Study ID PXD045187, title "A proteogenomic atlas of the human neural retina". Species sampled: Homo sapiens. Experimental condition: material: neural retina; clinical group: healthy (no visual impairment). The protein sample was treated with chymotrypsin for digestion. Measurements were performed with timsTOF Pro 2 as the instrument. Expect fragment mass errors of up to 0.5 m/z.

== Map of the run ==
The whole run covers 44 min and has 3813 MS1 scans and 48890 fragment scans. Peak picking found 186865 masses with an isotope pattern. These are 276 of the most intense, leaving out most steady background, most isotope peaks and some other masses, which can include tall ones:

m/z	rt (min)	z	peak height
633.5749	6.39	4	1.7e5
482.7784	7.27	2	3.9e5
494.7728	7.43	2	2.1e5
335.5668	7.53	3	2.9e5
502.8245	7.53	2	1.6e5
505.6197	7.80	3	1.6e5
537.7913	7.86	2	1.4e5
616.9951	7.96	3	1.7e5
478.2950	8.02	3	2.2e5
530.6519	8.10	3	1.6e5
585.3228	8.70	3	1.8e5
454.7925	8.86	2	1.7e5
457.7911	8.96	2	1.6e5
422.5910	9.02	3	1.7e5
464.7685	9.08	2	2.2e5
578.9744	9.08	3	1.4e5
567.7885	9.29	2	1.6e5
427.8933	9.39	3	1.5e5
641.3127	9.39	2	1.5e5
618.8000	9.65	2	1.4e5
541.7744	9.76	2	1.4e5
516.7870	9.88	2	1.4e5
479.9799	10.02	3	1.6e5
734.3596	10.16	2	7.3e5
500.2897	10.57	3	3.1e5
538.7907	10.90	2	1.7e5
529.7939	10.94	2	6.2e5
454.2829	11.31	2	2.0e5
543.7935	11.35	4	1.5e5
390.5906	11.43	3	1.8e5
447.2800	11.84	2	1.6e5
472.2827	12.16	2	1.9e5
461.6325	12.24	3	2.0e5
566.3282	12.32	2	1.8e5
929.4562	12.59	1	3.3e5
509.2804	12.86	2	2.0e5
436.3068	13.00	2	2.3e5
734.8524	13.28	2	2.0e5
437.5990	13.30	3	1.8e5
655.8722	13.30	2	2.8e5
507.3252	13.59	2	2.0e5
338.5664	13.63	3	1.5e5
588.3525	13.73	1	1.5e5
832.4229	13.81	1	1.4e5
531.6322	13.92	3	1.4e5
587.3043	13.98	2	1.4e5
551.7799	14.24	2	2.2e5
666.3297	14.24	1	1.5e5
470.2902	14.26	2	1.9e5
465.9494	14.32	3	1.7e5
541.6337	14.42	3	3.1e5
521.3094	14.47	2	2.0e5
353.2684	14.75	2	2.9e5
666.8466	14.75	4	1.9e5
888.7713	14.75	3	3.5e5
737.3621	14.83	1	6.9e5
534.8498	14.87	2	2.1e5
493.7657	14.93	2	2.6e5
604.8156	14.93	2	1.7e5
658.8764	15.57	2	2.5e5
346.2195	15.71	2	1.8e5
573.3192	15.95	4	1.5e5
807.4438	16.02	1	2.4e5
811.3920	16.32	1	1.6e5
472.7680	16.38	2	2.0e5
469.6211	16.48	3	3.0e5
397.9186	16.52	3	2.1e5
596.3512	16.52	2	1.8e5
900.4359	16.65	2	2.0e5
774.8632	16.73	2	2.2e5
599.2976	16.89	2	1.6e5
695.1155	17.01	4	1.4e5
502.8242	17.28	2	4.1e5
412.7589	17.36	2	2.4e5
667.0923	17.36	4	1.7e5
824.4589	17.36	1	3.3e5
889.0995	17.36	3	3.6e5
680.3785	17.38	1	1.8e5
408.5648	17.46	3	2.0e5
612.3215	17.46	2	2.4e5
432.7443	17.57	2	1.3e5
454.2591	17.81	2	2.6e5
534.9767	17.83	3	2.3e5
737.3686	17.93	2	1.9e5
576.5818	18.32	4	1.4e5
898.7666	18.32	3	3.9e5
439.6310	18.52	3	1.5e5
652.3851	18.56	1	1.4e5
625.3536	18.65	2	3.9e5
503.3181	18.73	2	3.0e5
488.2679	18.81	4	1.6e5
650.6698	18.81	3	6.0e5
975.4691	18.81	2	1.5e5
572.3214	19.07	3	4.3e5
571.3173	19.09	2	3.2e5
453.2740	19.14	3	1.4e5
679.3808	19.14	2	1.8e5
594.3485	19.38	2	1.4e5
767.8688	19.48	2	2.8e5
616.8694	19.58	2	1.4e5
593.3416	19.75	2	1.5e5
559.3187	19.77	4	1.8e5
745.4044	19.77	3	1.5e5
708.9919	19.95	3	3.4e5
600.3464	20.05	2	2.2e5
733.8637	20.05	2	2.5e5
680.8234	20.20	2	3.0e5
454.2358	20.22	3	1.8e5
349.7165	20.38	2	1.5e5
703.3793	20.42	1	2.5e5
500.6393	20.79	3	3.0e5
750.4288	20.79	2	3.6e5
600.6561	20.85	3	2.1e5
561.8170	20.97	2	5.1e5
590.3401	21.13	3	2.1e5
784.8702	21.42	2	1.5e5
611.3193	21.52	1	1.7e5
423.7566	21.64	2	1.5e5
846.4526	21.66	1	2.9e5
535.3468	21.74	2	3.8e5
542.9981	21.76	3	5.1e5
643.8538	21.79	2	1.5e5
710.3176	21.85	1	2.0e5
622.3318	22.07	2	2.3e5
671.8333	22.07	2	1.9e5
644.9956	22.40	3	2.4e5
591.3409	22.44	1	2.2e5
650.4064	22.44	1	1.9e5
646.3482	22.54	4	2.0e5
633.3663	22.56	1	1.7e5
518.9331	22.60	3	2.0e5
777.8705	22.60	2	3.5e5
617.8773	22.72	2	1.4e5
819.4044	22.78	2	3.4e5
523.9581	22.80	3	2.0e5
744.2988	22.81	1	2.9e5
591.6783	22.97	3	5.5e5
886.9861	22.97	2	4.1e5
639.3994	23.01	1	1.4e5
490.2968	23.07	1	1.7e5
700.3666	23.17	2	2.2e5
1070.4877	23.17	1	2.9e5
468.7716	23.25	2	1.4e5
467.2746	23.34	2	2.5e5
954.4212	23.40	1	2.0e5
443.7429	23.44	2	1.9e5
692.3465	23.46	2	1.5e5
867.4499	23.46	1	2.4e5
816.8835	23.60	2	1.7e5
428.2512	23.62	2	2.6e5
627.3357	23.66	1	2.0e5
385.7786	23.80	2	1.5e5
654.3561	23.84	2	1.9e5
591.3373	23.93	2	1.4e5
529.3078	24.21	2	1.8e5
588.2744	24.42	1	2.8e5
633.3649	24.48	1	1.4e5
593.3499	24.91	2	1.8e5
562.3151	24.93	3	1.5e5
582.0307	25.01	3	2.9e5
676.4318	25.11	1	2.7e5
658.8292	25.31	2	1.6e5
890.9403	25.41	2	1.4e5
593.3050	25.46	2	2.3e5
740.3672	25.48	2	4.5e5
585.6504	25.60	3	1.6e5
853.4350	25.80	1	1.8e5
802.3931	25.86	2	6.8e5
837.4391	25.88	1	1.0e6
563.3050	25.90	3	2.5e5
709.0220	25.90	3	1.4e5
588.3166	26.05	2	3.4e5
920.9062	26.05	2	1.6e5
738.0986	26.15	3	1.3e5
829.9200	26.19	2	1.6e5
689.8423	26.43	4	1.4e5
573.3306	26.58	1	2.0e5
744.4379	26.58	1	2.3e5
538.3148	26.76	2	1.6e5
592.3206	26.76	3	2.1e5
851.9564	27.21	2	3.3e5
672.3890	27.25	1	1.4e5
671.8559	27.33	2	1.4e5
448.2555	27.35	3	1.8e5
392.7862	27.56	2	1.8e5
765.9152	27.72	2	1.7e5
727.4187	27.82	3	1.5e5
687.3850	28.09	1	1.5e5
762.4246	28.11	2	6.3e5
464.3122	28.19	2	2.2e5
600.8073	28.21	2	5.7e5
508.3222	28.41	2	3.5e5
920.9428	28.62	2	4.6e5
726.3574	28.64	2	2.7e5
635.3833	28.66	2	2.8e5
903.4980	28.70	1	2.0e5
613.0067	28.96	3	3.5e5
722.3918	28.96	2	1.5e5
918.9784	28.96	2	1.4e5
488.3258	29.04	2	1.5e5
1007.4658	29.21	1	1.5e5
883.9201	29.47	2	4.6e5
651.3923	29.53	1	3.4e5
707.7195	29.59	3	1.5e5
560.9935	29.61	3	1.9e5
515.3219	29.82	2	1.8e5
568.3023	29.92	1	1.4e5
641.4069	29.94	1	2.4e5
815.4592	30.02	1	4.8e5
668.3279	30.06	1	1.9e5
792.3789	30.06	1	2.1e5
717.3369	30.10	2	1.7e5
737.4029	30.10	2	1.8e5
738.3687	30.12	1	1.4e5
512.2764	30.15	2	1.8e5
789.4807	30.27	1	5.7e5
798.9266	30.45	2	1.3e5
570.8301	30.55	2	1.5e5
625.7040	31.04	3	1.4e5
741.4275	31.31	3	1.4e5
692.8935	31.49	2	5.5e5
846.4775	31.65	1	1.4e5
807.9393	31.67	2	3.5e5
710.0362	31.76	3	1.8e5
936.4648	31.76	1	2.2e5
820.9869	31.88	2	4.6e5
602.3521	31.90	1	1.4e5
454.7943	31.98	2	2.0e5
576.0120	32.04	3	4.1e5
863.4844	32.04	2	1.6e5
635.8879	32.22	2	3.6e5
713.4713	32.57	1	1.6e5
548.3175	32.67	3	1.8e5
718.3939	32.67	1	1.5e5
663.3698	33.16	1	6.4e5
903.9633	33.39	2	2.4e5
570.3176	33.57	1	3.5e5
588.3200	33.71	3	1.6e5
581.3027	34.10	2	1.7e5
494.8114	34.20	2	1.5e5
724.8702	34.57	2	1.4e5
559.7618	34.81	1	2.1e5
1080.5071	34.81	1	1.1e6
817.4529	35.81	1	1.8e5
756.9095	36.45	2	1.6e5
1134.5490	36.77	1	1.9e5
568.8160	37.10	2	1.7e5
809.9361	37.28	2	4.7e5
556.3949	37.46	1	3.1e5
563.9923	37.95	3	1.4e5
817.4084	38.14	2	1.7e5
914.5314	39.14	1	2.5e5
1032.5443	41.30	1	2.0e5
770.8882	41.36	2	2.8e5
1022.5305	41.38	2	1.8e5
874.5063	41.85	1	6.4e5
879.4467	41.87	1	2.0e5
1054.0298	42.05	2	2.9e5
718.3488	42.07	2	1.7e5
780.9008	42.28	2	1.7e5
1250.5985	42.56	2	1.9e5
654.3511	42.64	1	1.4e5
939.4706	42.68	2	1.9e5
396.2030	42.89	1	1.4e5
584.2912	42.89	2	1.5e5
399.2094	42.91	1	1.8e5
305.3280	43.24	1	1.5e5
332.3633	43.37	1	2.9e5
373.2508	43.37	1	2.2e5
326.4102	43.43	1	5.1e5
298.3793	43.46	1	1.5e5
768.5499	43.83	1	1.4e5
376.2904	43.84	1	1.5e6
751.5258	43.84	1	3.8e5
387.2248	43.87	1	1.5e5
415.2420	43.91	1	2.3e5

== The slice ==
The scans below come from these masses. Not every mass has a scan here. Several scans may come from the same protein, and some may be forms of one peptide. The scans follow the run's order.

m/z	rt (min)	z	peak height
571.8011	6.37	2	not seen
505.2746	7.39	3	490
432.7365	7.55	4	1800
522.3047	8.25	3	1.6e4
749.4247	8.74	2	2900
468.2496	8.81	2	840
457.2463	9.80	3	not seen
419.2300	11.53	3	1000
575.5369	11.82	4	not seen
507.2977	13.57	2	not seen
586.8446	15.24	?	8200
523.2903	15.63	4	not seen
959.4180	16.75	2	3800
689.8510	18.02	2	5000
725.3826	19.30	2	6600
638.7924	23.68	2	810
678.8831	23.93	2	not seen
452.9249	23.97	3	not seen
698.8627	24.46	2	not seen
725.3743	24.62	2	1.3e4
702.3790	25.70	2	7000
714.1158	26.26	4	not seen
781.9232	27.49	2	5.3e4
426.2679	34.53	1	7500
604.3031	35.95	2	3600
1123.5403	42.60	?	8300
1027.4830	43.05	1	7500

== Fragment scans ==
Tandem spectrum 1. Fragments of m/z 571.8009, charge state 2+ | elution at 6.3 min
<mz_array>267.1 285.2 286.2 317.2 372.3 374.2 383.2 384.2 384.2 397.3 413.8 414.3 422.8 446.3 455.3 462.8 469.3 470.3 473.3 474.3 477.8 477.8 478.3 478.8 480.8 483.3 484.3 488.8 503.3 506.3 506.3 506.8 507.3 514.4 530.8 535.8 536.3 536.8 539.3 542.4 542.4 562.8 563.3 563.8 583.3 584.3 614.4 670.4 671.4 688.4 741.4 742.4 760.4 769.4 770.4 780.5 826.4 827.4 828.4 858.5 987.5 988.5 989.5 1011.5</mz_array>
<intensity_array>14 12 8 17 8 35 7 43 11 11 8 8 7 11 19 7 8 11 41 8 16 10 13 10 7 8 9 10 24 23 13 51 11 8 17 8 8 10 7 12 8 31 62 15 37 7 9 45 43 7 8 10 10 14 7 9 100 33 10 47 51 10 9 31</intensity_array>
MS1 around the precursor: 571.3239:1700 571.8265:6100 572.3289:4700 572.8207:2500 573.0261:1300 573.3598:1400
Proposed peptide: MGKGVSKAVEH
Certainty: 0.99
Protein: Alpha-enolase (ENO1, P06733)
Annotation: {"y8": 826.4, "b10": 987.5, "b9": 858.5, "y6": 670.4, "y3": 384.2, "b5": 473.3, "y5": 583.3, "b4": 374.2, "y8 isotope": 827.4, "p-H2O++": 562.8, "y10": 1011.5, "y10++": 506.3, "y4": 455.3, "b3": 317.2, "y9++": 477.8, "y2-H2O": 267.1, "y7": 769.4, "b6-H2O": 542.4, "y2": 285.2, "b8-NH3": 742.4, "b10 isotope": 988.5, "y8++": 413.8, "b8-H2O": 741.4, "b5 isotope": 474.3, "y5 isotope": 584.3, "b7": 688.4, "y7 isotope": 770.4}

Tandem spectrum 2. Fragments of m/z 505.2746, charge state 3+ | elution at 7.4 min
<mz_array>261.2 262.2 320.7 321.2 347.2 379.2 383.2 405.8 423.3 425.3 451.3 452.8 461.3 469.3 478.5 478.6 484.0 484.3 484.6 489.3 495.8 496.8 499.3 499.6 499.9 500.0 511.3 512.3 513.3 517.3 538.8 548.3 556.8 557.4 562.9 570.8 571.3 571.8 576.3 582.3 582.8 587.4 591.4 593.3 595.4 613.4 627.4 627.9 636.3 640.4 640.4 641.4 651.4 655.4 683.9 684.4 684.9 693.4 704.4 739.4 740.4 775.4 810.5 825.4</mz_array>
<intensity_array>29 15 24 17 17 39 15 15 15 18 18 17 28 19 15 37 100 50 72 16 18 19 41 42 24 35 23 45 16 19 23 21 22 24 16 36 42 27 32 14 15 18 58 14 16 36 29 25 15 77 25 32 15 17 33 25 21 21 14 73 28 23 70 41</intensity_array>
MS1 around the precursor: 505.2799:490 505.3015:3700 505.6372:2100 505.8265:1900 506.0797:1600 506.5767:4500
Proposed peptide: M(ox)GKGVSKAVEHINK
Certainty: 0.99
Protein: Alpha-enolase (ENO1, P06733)
Annotation: {"y5": 640.4, "y6": 739.4, "y7": 810.5, "y11++": 591.4, "p-H2O+++": 499.6, "b11++": 570.8, "y13++": 683.9, "b6": 576.3, "y2": 261.2, "b12++": 627.4, "y6 isotope": 740.4, "y4": 511.3, "b8": 775.4, "a6": 548.3, "y12++": 655.4, "y10++": 562.9, "b5": 489.3, "y7++": 405.8, "b7": 704.4}

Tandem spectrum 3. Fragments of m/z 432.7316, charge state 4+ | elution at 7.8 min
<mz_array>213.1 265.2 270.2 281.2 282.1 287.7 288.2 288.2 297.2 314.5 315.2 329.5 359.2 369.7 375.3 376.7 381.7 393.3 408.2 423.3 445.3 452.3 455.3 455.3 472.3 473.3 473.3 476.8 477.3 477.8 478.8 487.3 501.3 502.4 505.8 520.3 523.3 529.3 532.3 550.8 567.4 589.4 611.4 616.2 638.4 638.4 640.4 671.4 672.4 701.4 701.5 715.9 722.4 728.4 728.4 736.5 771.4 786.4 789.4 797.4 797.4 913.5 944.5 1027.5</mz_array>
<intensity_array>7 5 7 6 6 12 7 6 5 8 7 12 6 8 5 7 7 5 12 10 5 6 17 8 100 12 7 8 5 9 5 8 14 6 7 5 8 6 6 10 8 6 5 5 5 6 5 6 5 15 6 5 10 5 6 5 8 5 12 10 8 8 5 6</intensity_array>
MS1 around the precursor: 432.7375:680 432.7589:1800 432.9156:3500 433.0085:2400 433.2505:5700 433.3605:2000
Proposed peptide: SRKPSDGSPDTKPSRL
Certainty: 0.99
Protein: Proline-rich protein PRCC (PRCC, Q92733)
Annotation: {"y4": 472.3, "y4-NH3": 455.3, "y6": 701.4, "b8++": 408.2, "y4 isotope": 473.3, "b8-H2O": 797.4, "y8": 913.5, "y2": 288.2, "b6": 671.4, "b7": 728.4, "b10": 1027.5, "y10++": 529.3, "y3": 375.3}

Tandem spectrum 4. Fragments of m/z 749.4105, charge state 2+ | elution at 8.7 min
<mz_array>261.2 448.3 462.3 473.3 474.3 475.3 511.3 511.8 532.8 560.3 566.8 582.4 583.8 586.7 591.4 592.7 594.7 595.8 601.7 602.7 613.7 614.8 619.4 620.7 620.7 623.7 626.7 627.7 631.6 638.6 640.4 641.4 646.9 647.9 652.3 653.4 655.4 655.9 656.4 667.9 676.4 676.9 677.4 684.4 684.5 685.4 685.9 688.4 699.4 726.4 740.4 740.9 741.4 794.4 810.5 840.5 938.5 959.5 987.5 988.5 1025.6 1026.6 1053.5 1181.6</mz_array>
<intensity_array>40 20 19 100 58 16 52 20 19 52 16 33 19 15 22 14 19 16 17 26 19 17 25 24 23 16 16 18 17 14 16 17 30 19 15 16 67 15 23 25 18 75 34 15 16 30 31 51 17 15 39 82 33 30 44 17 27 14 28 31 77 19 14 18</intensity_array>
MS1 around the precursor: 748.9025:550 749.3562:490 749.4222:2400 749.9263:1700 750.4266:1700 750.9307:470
Against scan 2, this peptide measures about 16.00 Da lighter. Recurring here: that scan's y2, y4, y5, y7, y11++ and y12++. Shifted by that mass: scan 2's b5 to 473.3, b6 to 560.3, b7 to 688.4.
Proposed peptide: MGKGVSKAVEHINK
Certainty: 0.99
Protein: Alpha-enolase (ENO1, P06733)
Annotation: {"b5": 473.3, "y9": 1025.6, "y12++": 655.4, "b6": 560.3, "y4": 511.3, "b7": 688.4, "y7": 810.5, "y2": 261.2, "p-H2O++": 740.4, "b10": 987.5, "y8": 938.5, "y11++": 591.4, "y9 isotope": 1026.6, "y11": 1181.6, "b9-H2O": 840.5, "y5": 640.4, "a10": 959.5}

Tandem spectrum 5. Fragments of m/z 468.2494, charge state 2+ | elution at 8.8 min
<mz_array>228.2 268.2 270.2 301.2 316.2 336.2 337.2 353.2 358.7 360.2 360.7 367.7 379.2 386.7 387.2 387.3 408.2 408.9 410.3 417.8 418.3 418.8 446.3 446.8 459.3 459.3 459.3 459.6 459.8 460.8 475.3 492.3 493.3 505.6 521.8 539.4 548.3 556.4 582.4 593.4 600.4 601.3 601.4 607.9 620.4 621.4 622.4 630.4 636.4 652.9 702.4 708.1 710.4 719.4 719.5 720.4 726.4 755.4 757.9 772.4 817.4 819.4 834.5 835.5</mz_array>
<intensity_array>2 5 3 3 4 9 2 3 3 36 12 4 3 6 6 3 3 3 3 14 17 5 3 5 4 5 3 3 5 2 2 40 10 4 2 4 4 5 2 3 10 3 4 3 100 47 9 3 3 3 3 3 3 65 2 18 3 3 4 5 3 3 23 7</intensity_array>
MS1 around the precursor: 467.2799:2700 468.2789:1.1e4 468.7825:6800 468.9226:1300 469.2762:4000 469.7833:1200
Proposed peptide: TDVKRPGY
Certainty: 0.99
Protein: Histone deacetylase complex subunit SAP18 (SAP18, O00422)
Annotation: {"y5": 620.4, "y6": 719.4, "y5 isotope": 621.4, "y4": 492.3, "y6++": 360.2, "y7": 834.5, "y7++": 417.8, "y4 isotope": 493.3, "b5": 600.4, "y3": 336.2, "y7 isotope": 835.5, "b3": 316.2, "y7-NH3": 817.4, "y6-NH3": 702.4, "b5 isotope": 601.3, "b5-H2O": 582.4, "y4-NH3": 475.3}

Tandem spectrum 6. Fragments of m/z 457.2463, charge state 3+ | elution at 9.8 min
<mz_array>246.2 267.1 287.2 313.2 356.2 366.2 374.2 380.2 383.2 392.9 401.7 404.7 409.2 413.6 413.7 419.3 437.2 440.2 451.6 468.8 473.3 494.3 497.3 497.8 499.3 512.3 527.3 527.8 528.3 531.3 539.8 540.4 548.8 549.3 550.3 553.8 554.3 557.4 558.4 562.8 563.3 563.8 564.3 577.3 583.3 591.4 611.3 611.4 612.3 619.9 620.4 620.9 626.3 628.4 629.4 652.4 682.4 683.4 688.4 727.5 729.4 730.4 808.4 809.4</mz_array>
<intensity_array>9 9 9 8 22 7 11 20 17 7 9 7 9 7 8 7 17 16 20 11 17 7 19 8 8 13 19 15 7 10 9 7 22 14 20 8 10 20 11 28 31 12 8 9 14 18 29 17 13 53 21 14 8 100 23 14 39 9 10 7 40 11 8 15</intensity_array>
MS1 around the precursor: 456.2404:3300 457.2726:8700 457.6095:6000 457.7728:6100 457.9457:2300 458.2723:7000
Against scan 4, this peptide measures about 128.09 Da lighter. Recurring here: scan 4's b5 and b7. Shifted by that mass, divided by the ion's charge: scan 4's y4 to 383.2 (y3 here), y5 to 512.3 (y4 here), y7 to 682.4 (y6 here), y11++ to 527.3 (y10++ here), y12++ to 591.4 (y11++ here).
Proposed peptide: MGKGVSKAVEHIN
Certainty: 0.99
Protein: Alpha-enolase (ENO1, P06733)
Annotation: {"y6": 682.4, "y5": 611.3, "b11++": 562.8, "b4-H2O": 356.2, "b8++": 380.2, "p-H2O+++": 451.6, "y10++": 527.3, "y11++": 591.4, "y3": 383.2, "b5": 473.3, "y4": 512.3, "b4": 374.2, "b7": 688.4, "y2": 246.2, "y6 isotope": 683.4, "b11-H2O++": 553.8, "y3-NH3": 366.2}

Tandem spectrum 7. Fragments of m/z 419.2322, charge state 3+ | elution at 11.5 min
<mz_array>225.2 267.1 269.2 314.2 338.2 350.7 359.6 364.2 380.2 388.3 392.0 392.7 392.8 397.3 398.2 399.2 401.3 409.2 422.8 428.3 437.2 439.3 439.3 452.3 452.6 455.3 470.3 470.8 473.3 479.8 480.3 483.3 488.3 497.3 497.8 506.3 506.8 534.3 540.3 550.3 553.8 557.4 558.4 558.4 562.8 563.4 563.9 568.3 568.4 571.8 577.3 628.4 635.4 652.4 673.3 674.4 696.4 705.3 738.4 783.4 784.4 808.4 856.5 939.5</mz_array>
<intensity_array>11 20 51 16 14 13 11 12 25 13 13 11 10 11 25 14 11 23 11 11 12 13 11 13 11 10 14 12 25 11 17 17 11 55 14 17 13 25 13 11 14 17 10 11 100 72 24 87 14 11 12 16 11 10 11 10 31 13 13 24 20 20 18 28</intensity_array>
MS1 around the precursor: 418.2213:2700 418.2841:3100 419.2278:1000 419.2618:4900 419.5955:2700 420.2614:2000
Compared with scan 1, this peptide measures about 113.09 Da heavier. Recurring here: that scan's b5. Shifted by that mass: scan 1's y2 to 398.2 (y3 here), y3 to 497.3 (y4 here), y4 to 568.3 (y5 here), y5 to 696.4 (y6 here), y6 to 783.4 (y7 here).
Proposed peptide: MGKGVSKAVEHI
Certainty: 0.99
Protein: Alpha-enolase (ENO1, P06733)
Annotation: {"y11++ or b11++": 562.8, "y5": 568.3, "y4": 497.3, "y2": 269.2, "y6": 696.4, "y9": 939.5, "b8++ or y3-H2O": 380.2, "b5": 473.3, "y3": 398.2, "y10++": 534.3, "y7": 783.4, "y9++": 470.3, "y7++": 392.7, "y5-H2O": 550.3, "b5-H2O": 455.3}

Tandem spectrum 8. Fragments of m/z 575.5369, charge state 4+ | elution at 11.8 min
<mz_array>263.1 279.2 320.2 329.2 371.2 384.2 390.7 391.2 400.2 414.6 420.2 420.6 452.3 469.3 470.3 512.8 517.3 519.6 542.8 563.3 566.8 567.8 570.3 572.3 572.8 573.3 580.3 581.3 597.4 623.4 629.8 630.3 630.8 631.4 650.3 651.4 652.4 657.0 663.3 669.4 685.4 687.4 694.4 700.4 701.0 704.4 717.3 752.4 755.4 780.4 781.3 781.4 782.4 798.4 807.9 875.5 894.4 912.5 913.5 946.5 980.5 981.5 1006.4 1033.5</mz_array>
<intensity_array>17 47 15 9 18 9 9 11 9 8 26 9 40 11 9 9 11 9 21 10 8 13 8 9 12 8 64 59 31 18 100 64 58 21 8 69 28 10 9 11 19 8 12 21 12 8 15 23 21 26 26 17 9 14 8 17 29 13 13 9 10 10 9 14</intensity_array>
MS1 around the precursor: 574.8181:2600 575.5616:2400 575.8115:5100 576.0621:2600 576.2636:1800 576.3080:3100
Proposed peptide: EALRQAENEPQSAPKENKPY
Certainty: 0.99
Protein: Secretogranin-2 (SCG2, P13521)
Annotation: {"y11++": 629.8, "b6-H2O": 651.4, "b5-H2O": 580.3, "y2": 279.2, "b4-H2O": 452.3, "b8-H2O": 894.4, "b6-H2O isotope": 652.4, "b7-H2O": 780.4, "y7": 875.5, "b7": 798.4, "y9": 1033.5, "b8": 912.5, "y12++": 694.4, "b6": 669.4, "y8": 946.5, "y5": 650.3}

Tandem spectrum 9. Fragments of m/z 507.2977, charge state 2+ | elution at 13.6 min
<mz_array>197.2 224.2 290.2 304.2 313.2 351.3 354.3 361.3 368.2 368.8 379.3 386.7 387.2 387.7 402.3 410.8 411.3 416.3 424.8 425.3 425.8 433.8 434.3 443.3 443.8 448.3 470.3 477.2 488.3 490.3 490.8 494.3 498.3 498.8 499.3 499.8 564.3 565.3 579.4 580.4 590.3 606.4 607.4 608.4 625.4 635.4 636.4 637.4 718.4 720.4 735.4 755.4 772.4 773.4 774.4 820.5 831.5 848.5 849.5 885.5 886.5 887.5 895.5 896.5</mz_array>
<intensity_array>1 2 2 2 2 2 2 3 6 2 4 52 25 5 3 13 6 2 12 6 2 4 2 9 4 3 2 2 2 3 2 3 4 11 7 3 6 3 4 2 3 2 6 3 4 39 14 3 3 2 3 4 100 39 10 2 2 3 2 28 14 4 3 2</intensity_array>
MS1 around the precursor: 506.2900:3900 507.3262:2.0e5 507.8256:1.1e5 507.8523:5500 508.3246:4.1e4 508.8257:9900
Proposed peptide: KIHAREIF
Certainty: 0.99
Protein: Alpha-enolase (ENO1, P06733)
Annotation: {"y6": 772.4, "y6++": 386.7, "y5": 635.4, "y6 isotope": 773.4, "y7": 885.5, "y7 isotope": 886.5, "y5 isotope": 636.4, "b7++": 424.8, "y7++": 443.3, "y4": 564.3, "b3": 379.3, "y6-NH3": 755.4, "p-H2O++": 498.3, "b7": 848.5, "b6": 735.4, "b6-NH3": 718.4, "b3-H2O": 361.3, "y4 isotope": 565.3, "a3": 351.3, "b7 isotope": 849.5, "b2-H2O": 224.2, "b5": 606.4}

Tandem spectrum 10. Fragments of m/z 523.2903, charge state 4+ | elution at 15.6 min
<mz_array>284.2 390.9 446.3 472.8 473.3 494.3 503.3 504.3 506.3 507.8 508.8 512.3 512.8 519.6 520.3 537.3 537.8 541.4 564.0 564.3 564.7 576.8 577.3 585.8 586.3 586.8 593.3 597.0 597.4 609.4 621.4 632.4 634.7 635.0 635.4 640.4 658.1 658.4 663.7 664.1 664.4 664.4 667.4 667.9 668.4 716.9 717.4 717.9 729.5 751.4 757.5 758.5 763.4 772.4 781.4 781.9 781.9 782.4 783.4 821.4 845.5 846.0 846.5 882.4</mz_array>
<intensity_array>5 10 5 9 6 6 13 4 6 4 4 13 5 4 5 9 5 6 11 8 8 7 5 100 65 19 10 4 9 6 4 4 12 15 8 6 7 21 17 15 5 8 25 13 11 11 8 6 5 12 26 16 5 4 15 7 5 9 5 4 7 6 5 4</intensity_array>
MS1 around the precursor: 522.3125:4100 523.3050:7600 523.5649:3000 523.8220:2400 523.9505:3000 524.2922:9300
Proposed peptide: TSLVKEVYPEARKKGTHF
Certainty: 0.99
Protein: Histone deacetylase complex subunit SAP18 (SAP18, O00422)
Annotation: {"y10++": 585.8, "b7": 757.5, "y11++": 667.4, "b6": 658.4, "b7 isotope": 758.5, "y16+++": 635.0, "y13++": 781.4, "y17+++": 664.1, "b5-NH3": 512.3, "b13++": 751.4, "y12++": 716.9, "y9++": 537.3, "y6": 717.4, "y14++": 845.5, "b6-H2O": 640.4, "b11++": 609.4, "b3-H2O": 284.2}

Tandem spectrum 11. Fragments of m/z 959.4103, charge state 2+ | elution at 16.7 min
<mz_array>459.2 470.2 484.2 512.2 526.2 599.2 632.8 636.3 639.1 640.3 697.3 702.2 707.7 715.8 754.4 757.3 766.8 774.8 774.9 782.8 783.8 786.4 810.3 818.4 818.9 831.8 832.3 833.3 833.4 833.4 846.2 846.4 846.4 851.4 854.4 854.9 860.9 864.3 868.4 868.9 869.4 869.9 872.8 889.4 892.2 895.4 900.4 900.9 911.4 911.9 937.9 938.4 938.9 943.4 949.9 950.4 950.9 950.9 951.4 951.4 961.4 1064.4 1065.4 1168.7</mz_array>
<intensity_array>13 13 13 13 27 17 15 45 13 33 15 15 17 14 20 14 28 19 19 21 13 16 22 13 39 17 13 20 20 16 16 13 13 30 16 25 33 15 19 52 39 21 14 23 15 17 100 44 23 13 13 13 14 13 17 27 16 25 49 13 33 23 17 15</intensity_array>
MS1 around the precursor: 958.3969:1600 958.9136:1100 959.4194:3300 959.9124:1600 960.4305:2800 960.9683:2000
Proposed peptide: RSYNDGNQETLNGDATY
Certainty: 0.90
Protein: Isoform 8 of Sorbin and SH3 domain-containing protein 2 (SORBS2, O94875-8) (or a close relative)
Annotation: {"b16++": 868.9, "b5": 636.3, "y6": 640.3, "y5": 526.2, "p-H2O++": 950.4, "b9": 1064.4, "b9 isotope": 1065.4, "y8": 854.4}

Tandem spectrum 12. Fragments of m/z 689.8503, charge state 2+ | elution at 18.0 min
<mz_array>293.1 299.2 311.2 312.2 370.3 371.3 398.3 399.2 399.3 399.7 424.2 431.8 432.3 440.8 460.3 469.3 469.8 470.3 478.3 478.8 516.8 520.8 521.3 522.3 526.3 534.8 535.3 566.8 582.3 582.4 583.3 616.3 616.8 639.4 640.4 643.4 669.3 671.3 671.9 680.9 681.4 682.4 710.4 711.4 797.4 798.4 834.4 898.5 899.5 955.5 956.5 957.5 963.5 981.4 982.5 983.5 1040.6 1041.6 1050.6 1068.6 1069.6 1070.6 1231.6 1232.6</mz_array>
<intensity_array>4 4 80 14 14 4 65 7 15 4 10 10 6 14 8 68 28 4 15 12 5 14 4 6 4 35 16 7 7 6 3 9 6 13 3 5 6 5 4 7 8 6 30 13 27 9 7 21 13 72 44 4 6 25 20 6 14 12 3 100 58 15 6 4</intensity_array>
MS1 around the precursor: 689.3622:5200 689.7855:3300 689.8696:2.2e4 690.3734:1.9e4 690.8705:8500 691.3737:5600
Proposed peptide: RAAVPSGASTGIYE
Certainty: 0.99
Protein: Alpha-enolase (ENO1, P06733) (or a close relative)
Annotation: {"b12": 1068.6, "y2": 311.2, "b11": 955.5, "b4": 398.3, "b12 isotope": 1069.6, "b11 isotope": 956.5, "b12++": 534.8, "b8": 710.4, "b9 or y8": 797.4, "y10": 981.4, "b10": 898.5, "y10 isotope": 982.5, "b5-NH3": 478.3, "a4": 370.3, "a12": 1040.6, "b8 isotope": 711.4, "b7": 639.4, "b10 isotope": 899.5, "y3": 424.2, "b13++": 616.3, "p-H2O++": 680.9, "b4 isotope": 399.2, "y6": 669.3, "y10-H2O": 963.5, "b13": 1231.6, "b3": 299.2, "y2-H2O": 293.1, "b13 isotope": 1232.6, "b12-H2O": 1050.6, "b7 isotope": 640.4}

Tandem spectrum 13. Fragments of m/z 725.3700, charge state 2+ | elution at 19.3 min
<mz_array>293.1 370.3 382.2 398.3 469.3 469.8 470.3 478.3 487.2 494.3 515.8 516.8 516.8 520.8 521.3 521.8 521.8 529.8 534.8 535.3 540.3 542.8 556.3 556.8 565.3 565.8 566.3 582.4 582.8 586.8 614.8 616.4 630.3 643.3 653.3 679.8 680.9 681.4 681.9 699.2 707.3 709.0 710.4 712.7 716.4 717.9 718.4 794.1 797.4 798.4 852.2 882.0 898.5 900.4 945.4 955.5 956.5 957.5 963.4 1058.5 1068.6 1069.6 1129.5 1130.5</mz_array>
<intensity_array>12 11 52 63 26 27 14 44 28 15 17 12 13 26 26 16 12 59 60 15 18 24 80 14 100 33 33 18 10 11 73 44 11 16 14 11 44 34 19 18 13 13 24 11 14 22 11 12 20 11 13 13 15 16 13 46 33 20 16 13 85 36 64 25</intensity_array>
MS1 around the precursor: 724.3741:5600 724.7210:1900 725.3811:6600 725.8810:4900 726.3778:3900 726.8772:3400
Relative to scan 12, this peptide measures about 71.04 Da heavier. Recurring here: scan 12's b4, b8, b10, b12, b12++ and b13++. Shifted by that mass: that scan's y2 to 382.2 (y3 here).
Proposed peptide: RAAVPSGASTGIYEA
Certainty: 0.99
Protein: Alpha-enolase (ENO1, P06733) (or a close relative)
Annotation: {"b6-NH3": 565.3, "b12": 1068.6, "b4": 398.3, "b12++": 534.8, "y3": 382.2, "y10": 955.5, "b13++": 616.4, "b5-NH3 or b11++": 478.3, "b14++": 680.9, "b12 isotope": 1069.6, "y10 isotope": 956.5, "b8": 710.4, "b9": 797.4, "b6": 582.4, "b10": 898.5, "p-H2O++": 716.4, "y6": 653.3, "a4": 370.3, "b9 isotope": 798.4}

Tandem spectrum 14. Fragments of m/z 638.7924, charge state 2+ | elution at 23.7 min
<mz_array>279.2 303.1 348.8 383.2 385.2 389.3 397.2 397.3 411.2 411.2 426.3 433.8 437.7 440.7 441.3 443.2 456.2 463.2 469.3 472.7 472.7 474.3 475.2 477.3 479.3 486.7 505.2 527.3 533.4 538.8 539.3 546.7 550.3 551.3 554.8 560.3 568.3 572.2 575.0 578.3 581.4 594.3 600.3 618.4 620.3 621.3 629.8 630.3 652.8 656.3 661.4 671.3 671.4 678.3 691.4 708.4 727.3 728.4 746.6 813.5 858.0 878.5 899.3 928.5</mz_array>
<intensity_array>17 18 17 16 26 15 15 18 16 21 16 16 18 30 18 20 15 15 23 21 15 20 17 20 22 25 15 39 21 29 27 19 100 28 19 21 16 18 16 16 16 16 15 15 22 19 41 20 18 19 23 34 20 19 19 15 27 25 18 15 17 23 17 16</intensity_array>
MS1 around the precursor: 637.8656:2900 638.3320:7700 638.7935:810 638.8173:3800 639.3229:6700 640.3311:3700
Proposed peptide: GGAAGNVEAPGETF
Certainty: 0.60
Other possibilities: something unlisted, probability 0.40
Protein: DNA-directed RNA polymerase II subunit GRINL1A, isoforms 4/5 (POLR2M, Q6EEV4), if the peptide is right
Annotation: {"y5": 550.3, "p-H2O++": 629.8, "b7": 527.3, "y5 isotope": 551.3, "b9": 727.3, "b6-NH3": 411.2, "b8": 656.3}

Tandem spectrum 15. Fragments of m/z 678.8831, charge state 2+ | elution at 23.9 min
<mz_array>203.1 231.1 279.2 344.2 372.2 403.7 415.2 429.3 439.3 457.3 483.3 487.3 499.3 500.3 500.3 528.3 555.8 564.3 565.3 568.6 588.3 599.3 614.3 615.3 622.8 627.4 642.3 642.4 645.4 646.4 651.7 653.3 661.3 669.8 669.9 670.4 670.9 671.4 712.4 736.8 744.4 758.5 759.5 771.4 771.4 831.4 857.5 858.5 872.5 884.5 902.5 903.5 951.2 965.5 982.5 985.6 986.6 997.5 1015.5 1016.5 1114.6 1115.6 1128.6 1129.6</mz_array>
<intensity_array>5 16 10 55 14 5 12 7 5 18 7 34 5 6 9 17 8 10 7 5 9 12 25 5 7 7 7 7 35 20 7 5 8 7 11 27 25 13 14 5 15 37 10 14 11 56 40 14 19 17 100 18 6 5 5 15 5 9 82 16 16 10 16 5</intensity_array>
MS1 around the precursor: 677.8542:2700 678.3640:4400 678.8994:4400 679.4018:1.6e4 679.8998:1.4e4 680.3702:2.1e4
Proposed peptide: NQEKVLPRLPY
Certainty: 0.99
Protein: Secretogranin-2 (SCG2, P13521)
Annotation: {"a3": 344.2, "y7": 857.5, "y6": 758.5, "y5": 645.4, "y9": 1114.6, "y8": 985.6, "y7 isotope": 858.5, "b3": 372.2, "b6": 712.4, "b5": 599.3, "p-H2O++": 669.9, "y2": 279.2, "y9 isotope": 1115.6, "y6 isotope": 759.5, "b10++": 588.3, "b4": 500.3, "y5-H2O": 627.4, "y7++": 429.3, "y8 isotope": 986.6, "b8": 965.5}

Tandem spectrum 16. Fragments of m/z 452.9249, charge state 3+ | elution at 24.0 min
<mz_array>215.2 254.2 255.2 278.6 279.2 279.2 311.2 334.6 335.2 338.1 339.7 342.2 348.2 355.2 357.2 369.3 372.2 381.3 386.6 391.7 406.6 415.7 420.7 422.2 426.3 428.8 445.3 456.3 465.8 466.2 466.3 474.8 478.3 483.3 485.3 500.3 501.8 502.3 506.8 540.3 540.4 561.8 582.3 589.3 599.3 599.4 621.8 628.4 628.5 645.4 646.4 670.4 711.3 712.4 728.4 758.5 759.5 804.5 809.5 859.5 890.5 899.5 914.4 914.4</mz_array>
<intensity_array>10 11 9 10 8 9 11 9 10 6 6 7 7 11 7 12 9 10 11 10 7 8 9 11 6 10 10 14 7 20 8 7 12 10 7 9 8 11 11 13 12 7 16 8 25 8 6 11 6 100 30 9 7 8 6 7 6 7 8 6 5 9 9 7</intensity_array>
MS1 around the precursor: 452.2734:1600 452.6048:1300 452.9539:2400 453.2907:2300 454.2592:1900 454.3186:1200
Same neutral mass as scan 15, at another charge and at about the same time. Recurring here: scan 15's b3, b4, b5, b6, y2, y5 and y6.
Proposed peptide: NQEKVLPRLPY
Certainty: 0.99
Protein: Secretogranin-2 (SCG2, P13521)
Annotation: {"y5": 645.4, "y5 isotope": 646.4, "b5": 599.3, "b9++": 540.3, "b3-NH3": 355.2, "b8++ or b4-NH3": 483.3, "a2": 215.2, "y2": 279.2, "b4": 500.3, "b3": 372.2, "b7": 809.5, "b6": 712.4, "y6": 758.5, "y10++": 621.8}

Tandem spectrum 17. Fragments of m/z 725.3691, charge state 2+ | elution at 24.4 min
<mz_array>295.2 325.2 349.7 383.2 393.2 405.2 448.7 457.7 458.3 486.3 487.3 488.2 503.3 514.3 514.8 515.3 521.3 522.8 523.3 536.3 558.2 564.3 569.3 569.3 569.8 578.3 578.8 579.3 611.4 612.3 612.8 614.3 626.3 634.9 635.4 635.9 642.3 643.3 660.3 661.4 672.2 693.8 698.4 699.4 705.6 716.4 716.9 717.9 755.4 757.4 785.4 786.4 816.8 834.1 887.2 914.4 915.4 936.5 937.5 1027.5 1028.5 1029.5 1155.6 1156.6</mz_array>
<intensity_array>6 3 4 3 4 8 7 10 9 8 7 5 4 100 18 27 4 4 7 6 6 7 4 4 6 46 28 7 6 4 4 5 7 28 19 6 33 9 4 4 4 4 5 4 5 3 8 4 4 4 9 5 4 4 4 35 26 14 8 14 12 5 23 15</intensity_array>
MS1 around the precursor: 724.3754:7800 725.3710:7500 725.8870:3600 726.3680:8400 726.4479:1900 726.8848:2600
Proposed peptide: SRGNVPSSELQIY
Certainty: 0.99
Protein: Histone deacetylase complex subunit SAP18 (SAP18, O00422)
Annotation: {"b5": 514.3, "b11++": 578.3, "b9": 914.4, "b12++": 634.9, "b9 isotope": 915.4, "b11": 1155.6, "b11 isotope": 1156.6, "y8": 936.5, "b10": 1027.5, "b10 isotope": 1028.5, "b9++": 457.7, "b8": 785.4, "a5": 486.3, "y8 isotope": 937.5, "y3-H2O": 405.2, "b6": 611.4, "y2": 295.2, "y4": 536.3, "b7": 698.4, "b8 isotope": 786.4, "a8": 757.4, "p-H2O++": 716.4}

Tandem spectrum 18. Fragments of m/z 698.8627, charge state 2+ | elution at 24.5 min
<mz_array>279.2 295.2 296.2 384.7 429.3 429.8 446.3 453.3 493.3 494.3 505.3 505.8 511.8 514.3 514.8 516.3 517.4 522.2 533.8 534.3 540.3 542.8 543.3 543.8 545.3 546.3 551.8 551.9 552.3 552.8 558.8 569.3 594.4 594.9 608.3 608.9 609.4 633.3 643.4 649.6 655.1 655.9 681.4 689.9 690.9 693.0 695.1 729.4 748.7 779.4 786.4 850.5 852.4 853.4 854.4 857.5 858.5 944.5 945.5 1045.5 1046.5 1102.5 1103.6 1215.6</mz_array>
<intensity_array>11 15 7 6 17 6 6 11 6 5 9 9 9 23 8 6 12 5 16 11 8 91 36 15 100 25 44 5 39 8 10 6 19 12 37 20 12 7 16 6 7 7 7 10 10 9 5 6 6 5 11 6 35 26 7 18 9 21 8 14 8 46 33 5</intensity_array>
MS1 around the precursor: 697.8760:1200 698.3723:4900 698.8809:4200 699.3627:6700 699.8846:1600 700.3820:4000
Proposed peptide: FRAAVPSGASTGIY
Certainty: 0.99
Protein: Alpha-enolase (ENO1, P06733) (or a close relative)
Annotation: {"b5": 545.3, "b12": 1102.5, "b12++": 551.8, "b13++": 608.3, "y9": 852.4, "b12 isotope": 1103.6, "b5 isotope": 546.3, "b10": 944.5, "b9": 857.5, "b4-NH3": 429.3, "y2": 295.2, "b11": 1045.5, "a5": 517.4, "y4": 453.3, "b8": 786.4, "p-H2O++": 689.9, "b9 isotope": 858.5, "b10 isotope": 945.5, "y5": 540.3, "b11 isotope": 1046.5, "b4": 446.3, "b7": 729.4, "y5-H2O": 522.2, "b13": 1215.6}

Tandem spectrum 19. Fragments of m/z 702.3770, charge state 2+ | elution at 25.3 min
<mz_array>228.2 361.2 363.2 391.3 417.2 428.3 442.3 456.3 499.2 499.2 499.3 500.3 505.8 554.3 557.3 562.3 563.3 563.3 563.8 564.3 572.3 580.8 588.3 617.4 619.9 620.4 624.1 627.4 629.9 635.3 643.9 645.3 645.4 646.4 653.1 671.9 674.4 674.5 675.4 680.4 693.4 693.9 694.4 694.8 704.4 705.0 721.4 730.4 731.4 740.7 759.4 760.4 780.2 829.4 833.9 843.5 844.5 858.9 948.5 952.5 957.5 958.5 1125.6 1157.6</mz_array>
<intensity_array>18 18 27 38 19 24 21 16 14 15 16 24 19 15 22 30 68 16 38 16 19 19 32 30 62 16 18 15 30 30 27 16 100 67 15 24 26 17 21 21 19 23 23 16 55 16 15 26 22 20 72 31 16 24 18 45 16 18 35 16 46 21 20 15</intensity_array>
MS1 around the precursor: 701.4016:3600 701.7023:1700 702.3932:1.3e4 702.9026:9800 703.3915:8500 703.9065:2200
Proposed peptide: VKYPEIINSNQV
Certainty: 0.99
Protein: Secretogranin-2 (SCG2, P13521)
Annotation: {"b8": 957.5, "b7": 843.5, "b3": 391.3, "b5": 617.4, "b11++ or y11-H2O++": 643.9, "a3": 363.2, "y6": 674.4, "b6": 730.4, "b8 isotope": 958.5, "p-H2O++": 693.4, "b2": 228.2, "b7 isotope": 844.5, "y11++": 653.1}

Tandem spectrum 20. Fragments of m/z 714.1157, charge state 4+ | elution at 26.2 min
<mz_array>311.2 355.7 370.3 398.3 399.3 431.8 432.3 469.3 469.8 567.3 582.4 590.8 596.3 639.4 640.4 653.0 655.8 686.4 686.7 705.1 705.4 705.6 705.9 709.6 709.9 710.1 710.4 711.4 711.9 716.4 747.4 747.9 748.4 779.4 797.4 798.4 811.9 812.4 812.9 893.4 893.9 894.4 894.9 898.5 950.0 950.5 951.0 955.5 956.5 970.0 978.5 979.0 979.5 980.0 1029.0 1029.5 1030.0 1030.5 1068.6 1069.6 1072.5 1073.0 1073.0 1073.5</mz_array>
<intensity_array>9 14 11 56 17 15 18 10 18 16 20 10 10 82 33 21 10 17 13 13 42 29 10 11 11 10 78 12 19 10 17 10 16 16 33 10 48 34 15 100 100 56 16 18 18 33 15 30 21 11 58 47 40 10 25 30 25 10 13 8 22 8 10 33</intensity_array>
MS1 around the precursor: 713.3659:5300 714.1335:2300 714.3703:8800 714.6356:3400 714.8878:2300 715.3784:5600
Relative to scan 13, the neutral mass is about 1403.71 Da heavier. Shared peaks include that scan's b4, b6, b8, b9, b10 and b12.
Proposed peptide: RAAVPSGASTGIYEALELRDNDKTRY
Certainty: 0.99
Protein: Alpha-enolase (ENO1, P06733)
Annotation: {"y14++": 893.4, "b7": 639.4, "b8": 710.4, "y16++": 978.5, "b4": 398.3, "y13++": 811.9, "y15++": 950.5, "b9": 797.4, "b7 isotope": 640.4, "b11": 955.5, "b20++": 1030.0, "y17++": 1029.0, "y18++": 1072.5, "b11 isotope": 956.5, "b6": 582.4, "y11++": 711.9, "b10": 898.5, "b4 isotope": 399.3, "y12++": 747.4, "b9-H2O or y6-NH3": 779.4, "y4": 567.3, "b8++": 355.7, "y17+++ or b20+++": 686.7, "b12": 1068.6, "b8 isotope": 711.4, "a4": 370.3, "y9++": 590.8, "b15++": 716.4, "b9 isotope": 798.4, "b12 isotope": 1069.6}

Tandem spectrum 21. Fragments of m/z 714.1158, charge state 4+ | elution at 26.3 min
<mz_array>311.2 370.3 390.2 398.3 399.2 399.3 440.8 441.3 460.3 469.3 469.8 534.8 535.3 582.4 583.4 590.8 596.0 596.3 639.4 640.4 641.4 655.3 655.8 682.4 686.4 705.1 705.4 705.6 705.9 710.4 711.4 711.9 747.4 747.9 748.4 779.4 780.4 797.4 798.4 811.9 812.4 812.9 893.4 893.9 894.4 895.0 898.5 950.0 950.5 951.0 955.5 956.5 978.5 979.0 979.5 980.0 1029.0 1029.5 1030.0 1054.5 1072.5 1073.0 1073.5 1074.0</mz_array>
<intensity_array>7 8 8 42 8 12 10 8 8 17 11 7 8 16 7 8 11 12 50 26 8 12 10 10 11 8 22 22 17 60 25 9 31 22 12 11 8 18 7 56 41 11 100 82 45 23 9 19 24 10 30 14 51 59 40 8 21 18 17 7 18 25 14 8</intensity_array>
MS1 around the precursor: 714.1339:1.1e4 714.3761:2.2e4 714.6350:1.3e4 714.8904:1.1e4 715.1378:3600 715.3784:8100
Same precursor as scan 20 and at about the same time. Shared peaks include scan 20's b11, y9++, y11++, y12++, y13++, y14++, y15++ and y17++.
Proposed peptide: RAAVPSGASTGIYEALELRDNDKTRY
Certainty: 0.99
Protein: Alpha-enolase (ENO1, P06733)
Annotation: {"y14++": 893.4, "b8": 710.4, "y16++": 979.0, "y13++": 811.9, "b7": 639.4, "b4": 398.3, "y12++": 747.4, "b11": 955.5, "b7 isotope": 640.4, "y18++": 1073.0, "b8 isotope": 711.4, "y17++": 1029.0, "y15++": 950.0, "b9": 797.4, "b6": 582.4, "b11 isotope": 956.5, "y10++": 655.3, "y14+++": 596.3, "b9-H2O or y6-NH3": 779.4, "y5": 682.4, "b10": 898.5, "y11++": 711.9, "y9++": 590.8, "a4": 370.3, "b9 isotope": 798.4, "b6 isotope": 583.4}

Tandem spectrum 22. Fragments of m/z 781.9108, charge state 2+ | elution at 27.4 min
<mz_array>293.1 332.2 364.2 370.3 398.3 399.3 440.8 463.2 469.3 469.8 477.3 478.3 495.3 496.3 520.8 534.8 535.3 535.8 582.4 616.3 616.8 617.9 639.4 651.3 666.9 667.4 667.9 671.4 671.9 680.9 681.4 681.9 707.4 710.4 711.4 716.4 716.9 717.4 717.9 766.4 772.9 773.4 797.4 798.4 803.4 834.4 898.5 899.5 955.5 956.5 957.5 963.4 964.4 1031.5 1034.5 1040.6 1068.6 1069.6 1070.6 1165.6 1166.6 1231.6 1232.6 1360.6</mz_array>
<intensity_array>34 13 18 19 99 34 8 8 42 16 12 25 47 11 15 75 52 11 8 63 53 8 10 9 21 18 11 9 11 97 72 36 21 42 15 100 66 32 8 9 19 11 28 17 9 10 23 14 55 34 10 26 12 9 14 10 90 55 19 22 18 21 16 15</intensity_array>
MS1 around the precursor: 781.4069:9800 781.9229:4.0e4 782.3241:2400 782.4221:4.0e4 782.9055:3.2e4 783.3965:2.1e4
Against scan 13, this peptide measures about 113.08 Da heavier. Shared peaks include that scan's b4, b6, b8, b9, b10, b12++, b13++ and b14++. Moved by the same mass: scan 13's y6 to 766.4 (y7 here), y10 to 1068.6 (y11 here).
Proposed peptide: RAAVPSGASTGIYEAL
Certainty: 0.99
Protein: Alpha-enolase (ENO1, P06733) (or a close relative)
Annotation: {"b15++": 716.4, "b4": 398.3, "b14++": 680.9, "y11": 1068.6, "b12++": 534.8, "b13++": 616.3, "b11": 955.5, "y11 isotope": 1069.6, "y4 or b5": 495.3, "b8": 710.4, "b11 isotope": 956.5, "b4 isotope": 399.3, "b9": 797.4, "y10-H2O": 963.4, "b5-NH3": 478.3, "b10": 898.5, "y12": 1165.6, "b13": 1231.6, "p-H2O++": 772.9, "a4": 370.3, "y12 isotope": 1166.6, "b9 isotope": 798.4, "b13 isotope": 1232.6, "b8 isotope": 711.4, "b14": 1360.6, "b10 isotope": 899.5, "y3": 332.2, "b5-H2O or y4-H2O": 477.3, "y10-H2O isotope": 964.4, "a12": 1040.6, "b7": 639.4, "y7": 766.4, "b6": 582.4, "b10-H2O++": 440.8}

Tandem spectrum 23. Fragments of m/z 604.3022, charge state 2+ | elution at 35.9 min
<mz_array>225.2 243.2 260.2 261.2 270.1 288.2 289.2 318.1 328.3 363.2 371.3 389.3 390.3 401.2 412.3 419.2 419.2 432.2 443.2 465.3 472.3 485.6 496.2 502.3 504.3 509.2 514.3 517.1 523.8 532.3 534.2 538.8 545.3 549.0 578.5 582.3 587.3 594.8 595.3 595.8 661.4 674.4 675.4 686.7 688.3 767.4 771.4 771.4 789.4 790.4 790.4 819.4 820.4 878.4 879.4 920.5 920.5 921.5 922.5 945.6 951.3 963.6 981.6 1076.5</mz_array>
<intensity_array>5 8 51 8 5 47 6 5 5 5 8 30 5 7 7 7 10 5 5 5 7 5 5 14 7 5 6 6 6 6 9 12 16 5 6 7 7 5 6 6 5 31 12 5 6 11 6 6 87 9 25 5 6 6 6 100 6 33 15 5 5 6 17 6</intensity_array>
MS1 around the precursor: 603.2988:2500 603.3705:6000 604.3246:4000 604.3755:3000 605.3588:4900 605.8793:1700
Proposed peptide: TWMDATLKEL
Certainty: 0.99
Protein: Histone deacetylase complex subunit SAP18 (SAP18, O00422)
Annotation: {"y8": 920.5, "y7": 789.4, "a2": 260.2, "b2": 288.2, "y6": 674.4, "y3": 389.3, "y4": 502.3, "y6 isotope": 675.4, "b9++": 538.8, "b3": 419.2, "b4": 534.2, "y7 isotope": 790.4, "y2-H2O": 243.2, "y3-H2O": 371.3, "y2": 261.2, "b5-H2O": 587.3, "b3-H2O": 401.2, "b9": 1076.5, "b6-H2O": 688.3, "y7-H2O": 771.4, "p-H2O++": 595.3, "b2-H2O": 270.1, "b7": 819.4, "y3 isotope": 390.3}

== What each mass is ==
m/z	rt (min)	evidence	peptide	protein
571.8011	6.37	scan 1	MGKGVSKAVEH	ENO1
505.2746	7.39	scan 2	M(ox)GKGVSKAVEHINK	ENO1
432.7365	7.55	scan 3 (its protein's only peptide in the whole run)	SRKPSDGSPDTKPSRL	PRCC (rests on one peptide)
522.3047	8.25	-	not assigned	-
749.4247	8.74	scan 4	MGKGVSKAVEHINK	ENO1
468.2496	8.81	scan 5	TDVKRPGY	SAP18
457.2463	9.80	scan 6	MGKGVSKAVEHIN	ENO1
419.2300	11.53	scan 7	MGKGVSKAVEHI	ENO1
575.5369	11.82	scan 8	EALRQAENEPQSAPKENKPY	SCG2
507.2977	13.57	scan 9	KIHAREIF	ENO1
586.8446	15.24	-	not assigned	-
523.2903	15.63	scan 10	TSLVKEVYPEARKKGTHF	SAP18
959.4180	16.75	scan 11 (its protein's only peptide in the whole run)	RSYNDGNQETLNGDATY	SORBS2 (or a close relative) (rests on one peptide)
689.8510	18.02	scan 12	RAAVPSGASTGIYE	ENO1 (or a close relative)
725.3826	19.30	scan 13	RAAVPSGASTGIYEA	ENO1 (or a close relative)
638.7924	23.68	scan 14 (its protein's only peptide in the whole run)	GGAAGNVEAPGETF (uncertain)	POLR2M, if the peptide is right (rests on one peptide)
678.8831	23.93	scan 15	NQEKVLPRLPY	SCG2
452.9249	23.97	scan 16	NQEKVLPRLPY	SCG2
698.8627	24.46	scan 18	FRAAVPSGASTGIY	ENO1 (or a close relative)
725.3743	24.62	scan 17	SRGNVPSSELQIY	SAP18
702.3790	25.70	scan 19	VKYPEIINSNQV	SCG2
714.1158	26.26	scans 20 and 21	RAAVPSGASTGIYEALELRDNDKTRY	ENO1
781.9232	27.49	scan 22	RAAVPSGASTGIYEAL	ENO1 (or a close relative)
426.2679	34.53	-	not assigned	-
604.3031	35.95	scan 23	TWMDATLKEL	SAP18
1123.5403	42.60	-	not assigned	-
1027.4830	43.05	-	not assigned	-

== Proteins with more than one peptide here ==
- Scans 1, 2, 4, 6, 7, 9, 12, 13, 18, 20, 21 and 22: 10 peptides of Alpha-enolase (ENO1, P06733). These scans cover residues 5-12 and 31-71 of its 434 residues. 4 of the peptides could also come from a close relative.
- Scans 5, 10, 17 and 23: 4 peptides of Histone deacetylase complex subunit SAP18 (SAP18, O00422). These scans cover residues 47-87 and 94-101 of its 153 residues.
- Scans 8, 15, 16 and 19: 3 peptides of Secretogranin-2 (SCG2, P13521). These scans cover residues 116-135, 458-468 and 513-524 of its 617 residues.